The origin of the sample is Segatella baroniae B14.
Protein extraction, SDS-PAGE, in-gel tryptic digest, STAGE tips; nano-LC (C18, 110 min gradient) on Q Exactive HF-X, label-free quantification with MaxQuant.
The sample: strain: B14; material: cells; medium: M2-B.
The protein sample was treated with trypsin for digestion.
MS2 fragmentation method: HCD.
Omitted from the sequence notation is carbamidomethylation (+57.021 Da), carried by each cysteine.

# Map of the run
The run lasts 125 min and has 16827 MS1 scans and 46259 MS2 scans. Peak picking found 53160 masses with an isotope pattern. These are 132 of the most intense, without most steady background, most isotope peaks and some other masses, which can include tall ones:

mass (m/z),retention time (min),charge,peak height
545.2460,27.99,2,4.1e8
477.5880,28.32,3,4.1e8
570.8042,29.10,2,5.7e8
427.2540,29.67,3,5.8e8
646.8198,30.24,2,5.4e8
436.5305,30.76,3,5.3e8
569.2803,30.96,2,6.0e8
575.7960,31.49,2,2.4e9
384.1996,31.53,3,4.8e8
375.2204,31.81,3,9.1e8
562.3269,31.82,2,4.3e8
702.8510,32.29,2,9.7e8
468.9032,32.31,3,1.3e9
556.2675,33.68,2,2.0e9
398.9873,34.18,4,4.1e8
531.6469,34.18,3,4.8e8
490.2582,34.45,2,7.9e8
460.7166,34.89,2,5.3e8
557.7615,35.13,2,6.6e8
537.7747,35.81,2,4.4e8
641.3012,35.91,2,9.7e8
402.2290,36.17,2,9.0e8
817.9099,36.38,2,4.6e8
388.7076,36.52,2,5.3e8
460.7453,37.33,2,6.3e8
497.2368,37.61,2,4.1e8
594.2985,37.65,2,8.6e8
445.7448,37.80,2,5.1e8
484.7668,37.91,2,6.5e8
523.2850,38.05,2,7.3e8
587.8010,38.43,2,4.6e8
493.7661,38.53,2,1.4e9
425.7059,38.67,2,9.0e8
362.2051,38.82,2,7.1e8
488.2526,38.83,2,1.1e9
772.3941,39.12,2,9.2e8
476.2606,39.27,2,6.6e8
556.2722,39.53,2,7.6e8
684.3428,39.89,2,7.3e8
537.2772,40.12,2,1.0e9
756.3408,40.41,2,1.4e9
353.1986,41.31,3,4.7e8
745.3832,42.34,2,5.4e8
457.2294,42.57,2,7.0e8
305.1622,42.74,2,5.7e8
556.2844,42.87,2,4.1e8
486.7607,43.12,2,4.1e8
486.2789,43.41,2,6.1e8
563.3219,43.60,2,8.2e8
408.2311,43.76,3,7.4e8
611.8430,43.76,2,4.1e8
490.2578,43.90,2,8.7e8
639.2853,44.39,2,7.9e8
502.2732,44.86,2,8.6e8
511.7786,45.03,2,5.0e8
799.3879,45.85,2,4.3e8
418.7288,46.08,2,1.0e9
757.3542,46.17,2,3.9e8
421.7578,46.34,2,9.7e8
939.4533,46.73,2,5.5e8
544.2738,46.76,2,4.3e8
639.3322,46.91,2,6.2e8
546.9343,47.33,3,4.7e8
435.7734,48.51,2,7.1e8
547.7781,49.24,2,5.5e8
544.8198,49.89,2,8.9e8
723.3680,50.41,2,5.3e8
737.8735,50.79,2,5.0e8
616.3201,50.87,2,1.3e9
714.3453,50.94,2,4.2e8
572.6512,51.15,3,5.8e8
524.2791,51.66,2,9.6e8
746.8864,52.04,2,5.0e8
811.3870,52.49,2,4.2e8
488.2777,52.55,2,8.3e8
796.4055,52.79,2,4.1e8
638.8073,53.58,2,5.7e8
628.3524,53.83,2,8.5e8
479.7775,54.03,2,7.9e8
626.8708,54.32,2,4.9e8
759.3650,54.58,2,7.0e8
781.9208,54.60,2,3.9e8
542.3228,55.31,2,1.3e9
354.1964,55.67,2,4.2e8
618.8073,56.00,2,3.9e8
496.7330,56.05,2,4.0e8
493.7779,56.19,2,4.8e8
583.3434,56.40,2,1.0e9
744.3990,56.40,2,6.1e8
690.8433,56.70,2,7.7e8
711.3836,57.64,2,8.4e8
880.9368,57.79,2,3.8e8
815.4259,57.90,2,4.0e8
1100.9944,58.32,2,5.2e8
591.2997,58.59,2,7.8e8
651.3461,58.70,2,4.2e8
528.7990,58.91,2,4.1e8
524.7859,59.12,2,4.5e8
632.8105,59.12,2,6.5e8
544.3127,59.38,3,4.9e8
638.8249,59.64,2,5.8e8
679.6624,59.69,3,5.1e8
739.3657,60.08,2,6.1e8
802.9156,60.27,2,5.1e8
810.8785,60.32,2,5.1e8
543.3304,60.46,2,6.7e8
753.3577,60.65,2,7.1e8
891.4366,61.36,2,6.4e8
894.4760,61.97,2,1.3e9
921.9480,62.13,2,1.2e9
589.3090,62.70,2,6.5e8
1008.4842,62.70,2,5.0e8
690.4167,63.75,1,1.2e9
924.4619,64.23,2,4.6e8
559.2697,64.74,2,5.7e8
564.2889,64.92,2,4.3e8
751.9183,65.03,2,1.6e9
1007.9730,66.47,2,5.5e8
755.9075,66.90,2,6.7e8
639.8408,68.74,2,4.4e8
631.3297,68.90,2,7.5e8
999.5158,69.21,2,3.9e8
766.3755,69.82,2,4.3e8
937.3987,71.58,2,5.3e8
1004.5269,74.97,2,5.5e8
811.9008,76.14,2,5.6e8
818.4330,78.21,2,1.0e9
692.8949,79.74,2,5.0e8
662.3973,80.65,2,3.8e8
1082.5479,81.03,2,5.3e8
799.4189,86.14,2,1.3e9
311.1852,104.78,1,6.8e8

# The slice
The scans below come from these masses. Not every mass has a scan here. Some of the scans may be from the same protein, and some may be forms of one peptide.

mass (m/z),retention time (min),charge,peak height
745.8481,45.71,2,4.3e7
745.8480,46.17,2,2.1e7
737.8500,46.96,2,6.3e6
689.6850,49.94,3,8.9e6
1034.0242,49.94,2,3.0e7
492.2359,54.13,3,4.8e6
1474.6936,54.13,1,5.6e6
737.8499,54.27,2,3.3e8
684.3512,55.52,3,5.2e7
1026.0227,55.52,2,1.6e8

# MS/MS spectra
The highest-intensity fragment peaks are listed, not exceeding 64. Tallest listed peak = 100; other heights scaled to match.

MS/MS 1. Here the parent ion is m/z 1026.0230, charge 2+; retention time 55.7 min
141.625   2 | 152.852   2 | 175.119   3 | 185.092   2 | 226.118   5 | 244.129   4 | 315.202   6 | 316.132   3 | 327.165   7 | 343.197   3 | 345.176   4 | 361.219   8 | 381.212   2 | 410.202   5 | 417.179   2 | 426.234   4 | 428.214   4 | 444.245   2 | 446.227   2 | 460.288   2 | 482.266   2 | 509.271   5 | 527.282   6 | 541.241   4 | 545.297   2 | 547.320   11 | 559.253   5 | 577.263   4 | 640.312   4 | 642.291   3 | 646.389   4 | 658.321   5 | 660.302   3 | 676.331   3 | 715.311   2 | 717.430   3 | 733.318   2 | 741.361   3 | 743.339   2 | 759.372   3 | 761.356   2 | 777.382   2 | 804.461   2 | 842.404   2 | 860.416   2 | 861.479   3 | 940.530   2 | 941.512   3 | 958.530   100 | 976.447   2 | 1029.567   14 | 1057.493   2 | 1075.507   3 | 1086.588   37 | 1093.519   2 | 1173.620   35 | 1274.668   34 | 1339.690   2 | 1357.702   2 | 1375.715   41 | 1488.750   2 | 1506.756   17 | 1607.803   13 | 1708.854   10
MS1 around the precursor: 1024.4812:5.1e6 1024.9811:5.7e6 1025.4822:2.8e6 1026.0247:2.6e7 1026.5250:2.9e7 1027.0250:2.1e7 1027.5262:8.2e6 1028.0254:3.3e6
Candidates, best first:
1. VSGVTTMTTSGAPGSAVSVSVR, confident
Source protein: TonB-dependent receptor, plug (PBR_0363, D8DY14, Segatella baroniae)
Peak labels: 175.12 is y1, 361.22 is y3, 460.29 is y4, 547.32 is y5, 646.39 is y6, 717.43 is y7, 804.46 is y8, 861.48 is y9, 958.53 is y10, 1029.57 is y11, 1086.59 is y12, 1173.62 is y13, 1274.67 is y14, 1375.72 is y15, 1506.76 is y16, 1607.80 is y17, 1708.85 is y18, 244.13 is b3, 343.20 is b4, 444.25 is b5, 545.30 is b6, 676.33 is b7, 777.38 is b8, 1093.52 is b12, 941.51 is y10-NH3, 1357.70 is y15-H2O, 1488.75 is y16-H2O, 226.12 is b3-H2O, 426.23 is b5-H2O, 527.28 is b6-H2O, 658.32 is b7-H2O, 759.37 is b8-H2O, 860.42 is b9-H2O, 1075.51 is b12-H2O, 315.20 is a4, 345.18 is internal SGVT

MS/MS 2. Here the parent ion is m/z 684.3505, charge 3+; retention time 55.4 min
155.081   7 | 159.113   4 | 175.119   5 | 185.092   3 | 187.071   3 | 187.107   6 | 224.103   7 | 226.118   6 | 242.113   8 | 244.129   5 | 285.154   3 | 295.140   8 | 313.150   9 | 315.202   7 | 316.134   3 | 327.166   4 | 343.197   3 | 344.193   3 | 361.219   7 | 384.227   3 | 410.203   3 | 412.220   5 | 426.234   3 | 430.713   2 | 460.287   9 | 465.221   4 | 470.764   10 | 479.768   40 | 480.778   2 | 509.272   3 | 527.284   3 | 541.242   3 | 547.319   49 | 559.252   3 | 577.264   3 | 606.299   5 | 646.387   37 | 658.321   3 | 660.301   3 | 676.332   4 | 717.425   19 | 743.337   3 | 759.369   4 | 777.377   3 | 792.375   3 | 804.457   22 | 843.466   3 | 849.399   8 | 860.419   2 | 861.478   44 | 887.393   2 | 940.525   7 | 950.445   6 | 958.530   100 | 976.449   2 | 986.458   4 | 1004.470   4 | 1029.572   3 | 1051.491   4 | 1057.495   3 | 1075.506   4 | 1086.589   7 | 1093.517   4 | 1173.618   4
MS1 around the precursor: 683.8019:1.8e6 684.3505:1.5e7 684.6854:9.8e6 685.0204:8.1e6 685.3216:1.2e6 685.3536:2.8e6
Same neutral mass as scan 1, at another charge and at about the same time. Shared peaks include scan 1's y6, y7, y8, y9, y10, y11, y12 and y13.
Candidates, best first:
1. VSGVTTMTTSGAPGSAVSVSVR, confident
Source protein: TonB-dependent receptor, plug (PBR_0363, D8DY14, Segatella baroniae)
Peak labels: 175.12 is y1, 361.22 is y3, 460.29 is y4, 547.32 is y5, 646.39 is y6, 717.43 is y7, 804.46 is y8, 861.48 is y9, 958.53 is y10, 479.77 is y10^2, 1029.57 is y11, 1086.59 is y12, 1173.62 is y13, 187.11 is b2, 244.13 is b3, 343.20 is b4, 676.33 is b7, 777.38 is b8, 1093.52 is b12, 344.19 is y3-NH3, 843.47 is y9-H2O, 940.53 is y10-H2O, 470.76 is y10-H2O^2, 226.12 is b3-H2O, 426.23 is b5-H2O, 527.28 is b6-H2O, 658.32 is b7-H2O, 759.37 is b8-H2O, 860.42 is b9-H2O, 1004.47 is b11-H2O, 1075.51 is b12-H2O, 159.11 is a2, 315.20 is a4, 155.08 is internal PG, 224.10 is internal PGS-H2O, 242.11 is internal PGS, 313.15 is internal SGAP, 412.22 is internal PGSAV

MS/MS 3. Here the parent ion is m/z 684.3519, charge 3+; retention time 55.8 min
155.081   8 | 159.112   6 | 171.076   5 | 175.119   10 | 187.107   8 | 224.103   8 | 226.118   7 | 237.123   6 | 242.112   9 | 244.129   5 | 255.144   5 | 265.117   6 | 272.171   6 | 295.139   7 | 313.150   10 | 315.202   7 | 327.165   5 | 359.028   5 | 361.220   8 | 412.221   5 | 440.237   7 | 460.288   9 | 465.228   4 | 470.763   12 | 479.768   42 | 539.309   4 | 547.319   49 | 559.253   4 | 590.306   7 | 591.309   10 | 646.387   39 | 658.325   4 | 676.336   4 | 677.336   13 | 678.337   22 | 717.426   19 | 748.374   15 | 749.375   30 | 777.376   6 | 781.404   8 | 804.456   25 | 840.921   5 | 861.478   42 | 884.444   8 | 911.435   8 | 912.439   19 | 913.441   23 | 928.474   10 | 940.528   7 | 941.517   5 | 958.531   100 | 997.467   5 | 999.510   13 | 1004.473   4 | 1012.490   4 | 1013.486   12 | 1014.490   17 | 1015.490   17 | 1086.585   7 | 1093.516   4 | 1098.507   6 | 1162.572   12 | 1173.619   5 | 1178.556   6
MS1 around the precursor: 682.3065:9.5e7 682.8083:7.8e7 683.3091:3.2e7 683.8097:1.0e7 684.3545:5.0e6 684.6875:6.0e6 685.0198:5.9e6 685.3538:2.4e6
Same neutral mass as scan 1, in a different charge state and at about the same time. Recurring here: scan 1's y5, y6, y7, y8, y9, y10, y12 and y13.
Candidates, best first:
1. VSGVTTMTTSGAPGSAVSVSVR, confident
Source protein: TonB-dependent receptor, plug (PBR_0363, D8DY14, Segatella baroniae)
Peak labels: 175.12 is y1, 361.22 is y3, 460.29 is y4, 547.32 is y5, 646.39 is y6, 717.43 is y7, 804.46 is y8, 861.48 is y9, 958.53 is y10, 479.77 is y10^2, 1086.59 is y12, 1173.62 is y13, 187.11 is b2, 244.13 is b3, 676.34 is b7, 777.38 is b8, 1093.52 is b12, 940.53 is y10-H2O, 470.76 is y10-H2O^2, 226.12 is b3-H2O, 658.33 is b7-H2O, 1004.47 is b11-H2O, 159.11 is a2, 155.08 is internal PG, 224.10 is internal PGS-H2O, 242.11 is internal PGS, 313.15 is internal SGAP, 412.22 is internal PGSAV

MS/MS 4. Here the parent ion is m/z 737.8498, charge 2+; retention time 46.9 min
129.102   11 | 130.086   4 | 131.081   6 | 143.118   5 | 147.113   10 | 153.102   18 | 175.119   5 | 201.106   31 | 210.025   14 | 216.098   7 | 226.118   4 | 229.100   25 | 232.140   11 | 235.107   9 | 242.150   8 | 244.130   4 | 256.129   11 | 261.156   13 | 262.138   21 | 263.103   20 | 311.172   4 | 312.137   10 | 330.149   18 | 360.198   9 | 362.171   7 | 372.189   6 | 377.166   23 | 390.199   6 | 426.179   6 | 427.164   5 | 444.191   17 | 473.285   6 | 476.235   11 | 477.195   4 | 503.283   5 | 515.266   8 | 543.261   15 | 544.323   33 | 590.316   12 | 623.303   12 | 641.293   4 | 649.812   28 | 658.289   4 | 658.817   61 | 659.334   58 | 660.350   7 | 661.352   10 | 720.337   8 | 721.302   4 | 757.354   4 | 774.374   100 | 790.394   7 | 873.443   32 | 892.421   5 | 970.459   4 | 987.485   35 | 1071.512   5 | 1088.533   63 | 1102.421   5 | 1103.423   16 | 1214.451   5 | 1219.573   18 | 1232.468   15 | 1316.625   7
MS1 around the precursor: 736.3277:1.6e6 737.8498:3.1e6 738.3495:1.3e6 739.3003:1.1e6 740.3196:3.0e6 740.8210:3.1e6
Candidates, best first:
1. SAPMTNVDDALQGR, confident
Source protein: TonB-dependent receptor, plug (PBR_0363, D8DY14, Segatella baroniae)
Peak labels: 175.12 is y1, 232.14 is y2, 360.20 is y3, 473.29 is y4, 544.32 is y5, 774.37 is y7, 873.44 is y8, 987.49 is y9, 1088.53 is y10, 1219.57 is y11, 1316.63 is y12, 658.82 is y12^2, 256.13 is b3, 757.35 is y7-NH3, 970.46 is y9-NH3, 1071.51 is y10-NH3, 649.81 is y12-H2O^2, 131.08 is a2, 201.11 is internal PM-CO, 216.10 is internal TN, 229.10 is internal PM, 242.15 is internal LQ, 312.14 is internal PMT-H2O, 330.15 is internal PMT, 444.19 is internal PMTN, 543.26 is internal PMTNV, 658.29 is internal PMTNVD

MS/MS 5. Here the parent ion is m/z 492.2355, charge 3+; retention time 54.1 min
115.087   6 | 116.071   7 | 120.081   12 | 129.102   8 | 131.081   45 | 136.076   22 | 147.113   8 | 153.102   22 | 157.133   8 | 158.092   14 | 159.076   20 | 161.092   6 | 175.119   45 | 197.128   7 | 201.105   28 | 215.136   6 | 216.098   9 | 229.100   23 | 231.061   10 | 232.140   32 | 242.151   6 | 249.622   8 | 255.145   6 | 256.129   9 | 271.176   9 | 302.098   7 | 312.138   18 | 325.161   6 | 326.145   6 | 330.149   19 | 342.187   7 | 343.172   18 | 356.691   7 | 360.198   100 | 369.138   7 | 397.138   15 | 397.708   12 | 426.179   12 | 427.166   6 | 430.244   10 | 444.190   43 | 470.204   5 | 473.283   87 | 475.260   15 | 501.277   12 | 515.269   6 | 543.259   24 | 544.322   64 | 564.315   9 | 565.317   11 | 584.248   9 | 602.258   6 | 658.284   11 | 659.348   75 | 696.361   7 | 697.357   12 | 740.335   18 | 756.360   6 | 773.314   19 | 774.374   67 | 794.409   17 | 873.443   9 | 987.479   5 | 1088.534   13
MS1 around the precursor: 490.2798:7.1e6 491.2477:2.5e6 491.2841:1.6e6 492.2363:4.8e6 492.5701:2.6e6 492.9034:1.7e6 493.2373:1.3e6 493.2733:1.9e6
The same neutral mass as scan 4, in a different charge state, but 7 min later. The peaks in common include that scan's y2, y3, y4, y5, y7, y8, y9 and y10.
Candidates, best first:
1. SAPMTNVDDALQGR, confident
Source protein: TonB-dependent receptor, plug (PBR_0363, D8DY14, Segatella baroniae)
Peak labels: 175.12 is y1, 232.14 is y2, 360.20 is y3, 473.28 is y4, 544.32 is y5, 659.35 is y6, 774.37 is y7, 873.44 is y8, 987.48 is y9, 1088.53 is y10, 159.08 is b2, 256.13 is b3, 602.26 is b6, 158.09 is y1-NH3, 342.19 is y3-H2O, 343.17 is y3-NH3, 756.36 is y7-H2O, 470.20 is b5-H2O, 584.25 is b6-H2O, 131.08 is a2, 201.11 is internal PM-CO, 216.10 is internal TN, 229.10 is internal PM, 231.06 is internal DD, 242.15 is internal LQ, 302.10 is internal DDA, 312.14 is internal PMT-H2O, 330.15 is internal PMT, 444.19 is internal PMTN, 543.26 is internal PMTNV, 658.28 is internal PMTNVD

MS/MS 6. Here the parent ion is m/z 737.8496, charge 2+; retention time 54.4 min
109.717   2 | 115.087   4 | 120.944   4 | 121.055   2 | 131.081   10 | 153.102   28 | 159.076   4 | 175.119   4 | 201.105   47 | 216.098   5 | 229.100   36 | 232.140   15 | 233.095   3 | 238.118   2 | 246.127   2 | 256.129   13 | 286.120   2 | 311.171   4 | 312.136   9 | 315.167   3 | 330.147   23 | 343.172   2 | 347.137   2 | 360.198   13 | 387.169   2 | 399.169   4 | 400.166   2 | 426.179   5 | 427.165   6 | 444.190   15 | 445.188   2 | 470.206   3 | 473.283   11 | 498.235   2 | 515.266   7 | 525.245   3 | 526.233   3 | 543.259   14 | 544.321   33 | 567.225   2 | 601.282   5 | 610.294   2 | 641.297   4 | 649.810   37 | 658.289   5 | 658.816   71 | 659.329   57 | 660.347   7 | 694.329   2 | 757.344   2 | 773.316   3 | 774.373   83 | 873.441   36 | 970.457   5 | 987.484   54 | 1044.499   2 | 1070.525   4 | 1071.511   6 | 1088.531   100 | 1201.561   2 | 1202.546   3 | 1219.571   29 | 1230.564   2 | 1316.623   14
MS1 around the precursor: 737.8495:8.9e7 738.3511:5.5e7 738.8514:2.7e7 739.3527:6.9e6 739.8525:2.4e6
Same neutral mass as scan 5, at another charge and at about the same time. Shared peaks include that scan's y2, y3, y4, y5, y7, y8, y9 and y10.
Candidates, best first:
1. SAPMTNVDDALQGR, confident
Source protein: TonB-dependent receptor, plug (PBR_0363, D8DY14, Segatella baroniae)
Peak labels: 175.12 is y1, 232.14 is y2, 360.20 is y3, 473.28 is y4, 544.32 is y5, 774.37 is y7, 873.44 is y8, 987.48 is y9, 1088.53 is y10, 1219.57 is y11, 610.29 is y11^2, 1316.62 is y12, 658.82 is y12^2, 694.33 is y13^2, 159.08 is b2, 256.13 is b3, 387.17 is b4, 343.17 is y3-NH3, 757.34 is y7-NH3, 970.46 is y9-NH3, 1070.53 is y10-H2O, 1071.51 is y10-NH3, 1201.56 is y11-H2O, 1202.55 is y11-NH3, 601.28 is y11-H2O^2, 649.81 is y12-H2O^2, 238.12 is b3-H2O, 470.21 is b5-H2O, 131.08 is a2, 201.11 is internal PM-CO, 216.10 is internal TN, 229.10 is internal PM, 233.10 is internal MT, 312.14 is internal PMT-H2O, 315.17 is internal TNV, 330.15 is internal PMT, 347.14 is internal MTN, 444.19 is internal PMTN, 543.26 is internal PMTNV, 658.29 is internal PMTNVD

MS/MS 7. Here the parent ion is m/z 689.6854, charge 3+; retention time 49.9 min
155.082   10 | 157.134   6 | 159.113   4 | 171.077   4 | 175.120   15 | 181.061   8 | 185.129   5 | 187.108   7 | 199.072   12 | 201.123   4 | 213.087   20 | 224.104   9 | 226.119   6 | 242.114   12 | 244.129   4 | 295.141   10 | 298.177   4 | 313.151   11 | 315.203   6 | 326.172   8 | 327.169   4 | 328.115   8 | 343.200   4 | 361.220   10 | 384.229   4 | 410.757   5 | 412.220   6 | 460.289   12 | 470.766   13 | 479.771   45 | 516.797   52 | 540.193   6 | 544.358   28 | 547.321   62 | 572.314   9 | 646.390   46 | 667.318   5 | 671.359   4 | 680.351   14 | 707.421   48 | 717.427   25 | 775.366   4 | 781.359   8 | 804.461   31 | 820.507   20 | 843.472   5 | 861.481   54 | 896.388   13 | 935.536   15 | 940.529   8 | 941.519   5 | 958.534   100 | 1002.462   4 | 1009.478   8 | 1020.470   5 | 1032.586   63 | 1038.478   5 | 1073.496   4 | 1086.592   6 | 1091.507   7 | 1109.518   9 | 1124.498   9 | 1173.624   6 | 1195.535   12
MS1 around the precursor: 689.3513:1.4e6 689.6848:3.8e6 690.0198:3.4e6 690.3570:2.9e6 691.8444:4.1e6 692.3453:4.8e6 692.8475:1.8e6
Relative to scan 3, the neutral mass is about 16.00 Da heavier. Shared peaks include that scan's y6, y7, y8, y9, y10, y10^2, y12 and y13. Moved by the same mass: scan 3's b12 to 1109.52.
Candidates, best first:
1. VSGVTTM(+15.99)TTSGAPGSAVSVSVR, confident
Source protein: TonB-dependent receptor, plug (PBR_0363, D8DY14, Segatella baroniae)
Peak labels: 175.12 is y1, 361.22 is y3, 460.29 is y4, 547.32 is y5, 646.39 is y6, 717.43 is y7, 804.46 is y8, 861.48 is y9, 958.53 is y10, 479.77 is y10^2, 1086.59 is y12, 1173.62 is y13, 187.11 is b2, 244.13 is b3, 343.20 is b4, 1038.48 is b11, 1109.52 is b12, 843.47 is y9-H2O, 940.53 is y10-H2O, 470.77 is y10-H2O^2, 226.12 is b3-H2O, 775.37 is b8-H2O, 1020.47 is b11-H2O, 1091.51 is b12-H2O, 159.11 is a2, 315.20 is a4, 155.08 is internal PG, 201.12 is internal VT, 224.10 is internal PGS-H2O, 242.11 is internal PGS, 313.15 is internal SGAP, 412.22 is internal PGSAV
Likely interfering peptide: ALADLDNYNTNR/2 at m/z 690.33, with 185.13 is b2, 667.32 is y5, 781.36 is y6, 896.39 is y7, 1009.48 is y8, 1124.50 is y9, 1195.54 is y10

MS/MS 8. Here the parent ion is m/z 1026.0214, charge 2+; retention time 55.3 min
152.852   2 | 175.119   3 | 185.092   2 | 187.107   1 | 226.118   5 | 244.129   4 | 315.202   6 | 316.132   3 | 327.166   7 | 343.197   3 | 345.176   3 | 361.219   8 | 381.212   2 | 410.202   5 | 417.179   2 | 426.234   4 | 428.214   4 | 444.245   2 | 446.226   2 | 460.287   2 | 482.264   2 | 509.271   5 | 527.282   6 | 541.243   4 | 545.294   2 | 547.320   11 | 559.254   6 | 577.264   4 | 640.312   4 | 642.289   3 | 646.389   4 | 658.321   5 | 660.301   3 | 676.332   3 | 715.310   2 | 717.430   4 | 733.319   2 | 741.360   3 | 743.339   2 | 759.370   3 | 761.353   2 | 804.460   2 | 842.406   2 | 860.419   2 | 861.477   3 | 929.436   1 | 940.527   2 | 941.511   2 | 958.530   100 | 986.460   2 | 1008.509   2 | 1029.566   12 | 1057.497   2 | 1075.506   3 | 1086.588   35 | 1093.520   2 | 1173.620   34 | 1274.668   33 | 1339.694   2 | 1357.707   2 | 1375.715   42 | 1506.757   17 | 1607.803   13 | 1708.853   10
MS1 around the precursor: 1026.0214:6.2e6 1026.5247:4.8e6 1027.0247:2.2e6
Same neutral mass as scan 2, in a different charge state and at about the same time. Shared peaks include scan 2's y6, y7, y8, y9, y10, y11, y12 and y13.
Candidates, best first:
1. VSGVTTMTTSGAPGSAVSVSVR, confident
Source protein: TonB-dependent receptor, plug (PBR_0363, D8DY14, Segatella baroniae)
Peak labels: 175.12 is y1, 361.22 is y3, 460.29 is y4, 547.32 is y5, 646.39 is y6, 717.43 is y7, 804.46 is y8, 861.48 is y9, 958.53 is y10, 1029.57 is y11, 1086.59 is y12, 1173.62 is y13, 1274.67 is y14, 1375.72 is y15, 1506.76 is y16, 1607.80 is y17, 1708.85 is y18, 187.11 is b2, 244.13 is b3, 343.20 is b4, 444.25 is b5, 545.29 is b6, 676.33 is b7, 1093.52 is b12, 940.53 is y10-H2O, 941.51 is y10-NH3, 1357.71 is y15-H2O, 226.12 is b3-H2O, 426.23 is b5-H2O, 527.28 is b6-H2O, 658.32 is b7-H2O, 759.37 is b8-H2O, 860.42 is b9-H2O, 1075.51 is b12-H2O, 315.20 is a4, 345.18 is internal SGVT

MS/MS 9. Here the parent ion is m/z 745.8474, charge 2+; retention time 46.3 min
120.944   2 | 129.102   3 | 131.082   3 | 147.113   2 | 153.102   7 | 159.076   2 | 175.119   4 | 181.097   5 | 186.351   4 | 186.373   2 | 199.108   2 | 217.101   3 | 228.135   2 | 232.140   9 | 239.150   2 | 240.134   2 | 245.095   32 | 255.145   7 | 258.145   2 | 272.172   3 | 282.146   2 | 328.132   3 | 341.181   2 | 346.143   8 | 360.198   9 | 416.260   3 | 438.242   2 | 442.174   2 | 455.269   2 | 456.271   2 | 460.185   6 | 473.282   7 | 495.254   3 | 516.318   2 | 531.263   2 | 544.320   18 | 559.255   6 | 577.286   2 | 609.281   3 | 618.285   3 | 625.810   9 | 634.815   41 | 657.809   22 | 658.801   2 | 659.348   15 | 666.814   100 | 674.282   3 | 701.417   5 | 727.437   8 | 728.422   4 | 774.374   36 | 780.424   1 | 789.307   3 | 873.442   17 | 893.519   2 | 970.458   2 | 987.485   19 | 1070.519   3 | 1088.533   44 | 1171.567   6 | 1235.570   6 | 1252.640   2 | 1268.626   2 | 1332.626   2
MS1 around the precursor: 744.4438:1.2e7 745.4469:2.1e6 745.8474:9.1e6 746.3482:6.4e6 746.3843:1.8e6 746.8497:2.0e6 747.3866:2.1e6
Relative to scan 4, the neutral mass is about 16.00 Da heavier. Recurring here: scan 4's y2, y3, y4, y5, y7, y8, y9 and y10. Moved by the same mass, divided by the ion's charge: scan 4's y11 to 1235.57, y12 to 1332.63, y12^2 to 666.81.
Candidates, best first:
1. SAPM(+15.99)TNVDDALQGR, confident
Source protein: TonB-dependent receptor, plug (PBR_0363, D8DY14, Segatella baroniae)
Peak labels: 175.12 is y1, 232.14 is y2, 360.20 is y3, 473.28 is y4, 544.32 is y5, 659.35 is y6, 774.37 is y7, 873.44 is y8, 987.49 is y9, 1088.53 is y10, 1235.57 is y11, 618.29 is y11^2, 1332.63 is y12, 666.81 is y12^2, 159.08 is b2, 455.27 is y4-H2O, 970.46 is y9-NH3, 1070.52 is y10-H2O, 1171.57 is y11-CH4SO, 609.28 is y11-H2O^2, 1268.63 is y12-CH4SO, 634.82 is y12-CH4SO^2, 657.81 is y12-H2O^2, 131.08 is a2, 228.14 is a3, 217.10 is internal PM(+15.99)-CO, 245.10 is internal PM(+15.99), 328.13 is internal PM(+15.99)T-H2O, 346.14 is internal PM(+15.99)T, 460.19 is internal PM(+15.99)TN, 559.26 is internal PM(+15.99)TNV, 674.28 is internal PM(+15.99)TNVD

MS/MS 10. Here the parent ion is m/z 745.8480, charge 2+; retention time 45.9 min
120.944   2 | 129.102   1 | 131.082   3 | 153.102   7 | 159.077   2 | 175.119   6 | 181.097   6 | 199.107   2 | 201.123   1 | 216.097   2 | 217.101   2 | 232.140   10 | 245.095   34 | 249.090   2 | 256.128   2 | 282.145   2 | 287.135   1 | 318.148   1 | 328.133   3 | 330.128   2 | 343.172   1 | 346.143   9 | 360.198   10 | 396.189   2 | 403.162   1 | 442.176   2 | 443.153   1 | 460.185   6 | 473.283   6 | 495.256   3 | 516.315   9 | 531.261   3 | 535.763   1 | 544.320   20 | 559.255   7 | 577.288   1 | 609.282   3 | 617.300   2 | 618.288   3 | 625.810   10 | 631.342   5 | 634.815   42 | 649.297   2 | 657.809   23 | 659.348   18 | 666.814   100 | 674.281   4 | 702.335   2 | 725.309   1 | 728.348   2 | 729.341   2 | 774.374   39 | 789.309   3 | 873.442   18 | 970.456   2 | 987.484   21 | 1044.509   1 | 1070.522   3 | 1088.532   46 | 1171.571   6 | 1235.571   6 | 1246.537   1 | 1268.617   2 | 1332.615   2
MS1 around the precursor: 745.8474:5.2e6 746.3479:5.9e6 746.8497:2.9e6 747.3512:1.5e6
The same precursor as scan 9 and at about the same time. Shared peaks include scan 9's y7, y8, y9, y10, y11, y11^2, y12 and y12^2.
Candidates, best first:
1. SAPM(+15.99)TNVDDALQGR, confident
Source protein: TonB-dependent receptor, plug (PBR_0363, D8DY14, Segatella baroniae)
Peak labels: 175.12 is y1, 232.14 is y2, 360.20 is y3, 473.28 is y4, 544.32 is y5, 659.35 is y6, 774.37 is y7, 873.44 is y8, 987.48 is y9, 1088.53 is y10, 1235.57 is y11, 618.29 is y11^2, 1332.62 is y12, 666.81 is y12^2, 702.34 is y13^2, 159.08 is b2, 256.13 is b3, 403.16 is b4, 343.17 is y3-NH3, 970.46 is y9-NH3, 1070.52 is y10-H2O, 535.76 is y10-H2O^2, 1171.57 is y11-CH4SO, 609.28 is y11-H2O^2, 1268.62 is y12-CH4SO, 634.82 is y12-CH4SO^2, 657.81 is y12-H2O^2, 131.08 is a2, 216.10 is internal TN, 217.10 is internal PM(+15.99)-CO, 245.10 is internal PM(+15.99), 249.09 is internal M(+15.99)T, 328.13 is internal PM(+15.99)T-H2O, 330.13 is internal VDD, 346.14 is internal PM(+15.99)T, 460.19 is internal PM(+15.99)TN, 559.26 is internal PM(+15.99)TNV, 674.28 is internal PM(+15.99)TNVD

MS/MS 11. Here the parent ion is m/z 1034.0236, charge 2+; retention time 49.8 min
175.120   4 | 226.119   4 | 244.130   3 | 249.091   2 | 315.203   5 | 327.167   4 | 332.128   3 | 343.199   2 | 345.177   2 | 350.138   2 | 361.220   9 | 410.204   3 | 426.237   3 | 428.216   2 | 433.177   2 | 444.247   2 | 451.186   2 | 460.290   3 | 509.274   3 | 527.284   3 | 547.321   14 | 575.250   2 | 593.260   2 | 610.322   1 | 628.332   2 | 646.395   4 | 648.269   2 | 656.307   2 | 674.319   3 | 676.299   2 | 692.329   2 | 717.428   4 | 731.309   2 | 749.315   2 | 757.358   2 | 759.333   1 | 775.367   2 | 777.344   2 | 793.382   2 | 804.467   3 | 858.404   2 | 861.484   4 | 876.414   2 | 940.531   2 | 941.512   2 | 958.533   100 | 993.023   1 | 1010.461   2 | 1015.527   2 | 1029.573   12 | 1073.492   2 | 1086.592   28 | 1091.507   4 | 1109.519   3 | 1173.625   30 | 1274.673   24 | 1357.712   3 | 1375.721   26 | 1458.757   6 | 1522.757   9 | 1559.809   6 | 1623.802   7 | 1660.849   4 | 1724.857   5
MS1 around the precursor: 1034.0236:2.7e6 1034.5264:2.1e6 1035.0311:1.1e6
Same neutral mass as scan 7, in a different charge state and at about the same time. Recurring here: that scan's y5, y6, y7, y8, y9, y10, y12 and y13.
Candidates, best first:
1. VSGVTTM(+15.99)TTSGAPGSAVSVSVR, confident
Source protein: TonB-dependent receptor, plug (PBR_0363, D8DY14, Segatella baroniae)
Peak labels: 175.12 is y1, 361.22 is y3, 460.29 is y4, 547.32 is y5, 646.40 is y6, 717.43 is y7, 804.47 is y8, 861.48 is y9, 958.53 is y10, 1029.57 is y11, 1086.59 is y12, 1173.63 is y13, 1274.67 is y14, 1375.72 is y15, 1522.76 is y16, 1623.80 is y17, 1724.86 is y18, 244.13 is b3, 343.20 is b4, 444.25 is b5, 692.33 is b7, 793.38 is b8, 1109.52 is b12, 940.53 is y10-H2O, 941.51 is y10-NH3, 1357.71 is y15-H2O, 1458.76 is y16-CH4SO, 1559.81 is y17-CH4SO, 1660.85 is y18-CH4SO, 226.12 is b3-H2O, 426.24 is b5-H2O, 527.28 is b6-H2O, 628.33 is b7-CH4SO, 674.32 is b7-H2O, 775.37 is b8-H2O, 876.41 is b9-H2O, 1091.51 is b12-H2O, 315.20 is a4, 249.09 is internal TM(+15.99), 332.13 is internal TTM(+15.99)-H2O, 345.18 is internal SGVT, 350.14 is internal TTM(+15.99), 451.19 is internal TTM(+15.99)T

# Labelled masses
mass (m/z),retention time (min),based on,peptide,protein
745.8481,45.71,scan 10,SAPM(+15.99)TNVDDALQGR,"TonB-dependent receptor, plug (D8DY14)"
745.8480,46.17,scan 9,SAPM(+15.99)TNVDDALQGR,"TonB-dependent receptor, plug (D8DY14)"
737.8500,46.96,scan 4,SAPMTNVDDALQGR,"TonB-dependent receptor, plug (D8DY14)"
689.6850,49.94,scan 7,VSGVTTM(+15.99)TTSGAPGSAVSVSVR,"TonB-dependent receptor, plug (D8DY14)"
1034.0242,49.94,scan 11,VSGVTTM(+15.99)TTSGAPGSAVSVSVR,"TonB-dependent receptor, plug (D8DY14)"
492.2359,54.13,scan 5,SAPMTNVDDALQGR,"TonB-dependent receptor, plug (D8DY14)"
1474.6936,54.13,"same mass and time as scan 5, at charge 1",SAPMTNVDDALQGR,"TonB-dependent receptor, plug (D8DY14)"
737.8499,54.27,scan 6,SAPMTNVDDALQGR,"TonB-dependent receptor, plug (D8DY14)"
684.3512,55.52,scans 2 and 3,VSGVTTMTTSGAPGSAVSVSVR,"TonB-dependent receptor, plug (D8DY14)"
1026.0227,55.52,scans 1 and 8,VSGVTTMTTSGAPGSAVSVSVR,"TonB-dependent receptor, plug (D8DY14)"

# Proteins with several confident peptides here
- Scans 1, 2, 3, 4, 5, 6, 7, 8, 9, 10 and 11: 2 peptides of TonB-dependent receptor, plug (PBR_0363, D8DY14, Segatella baroniae). These scans cover residues 138-173 of its 1084 residues.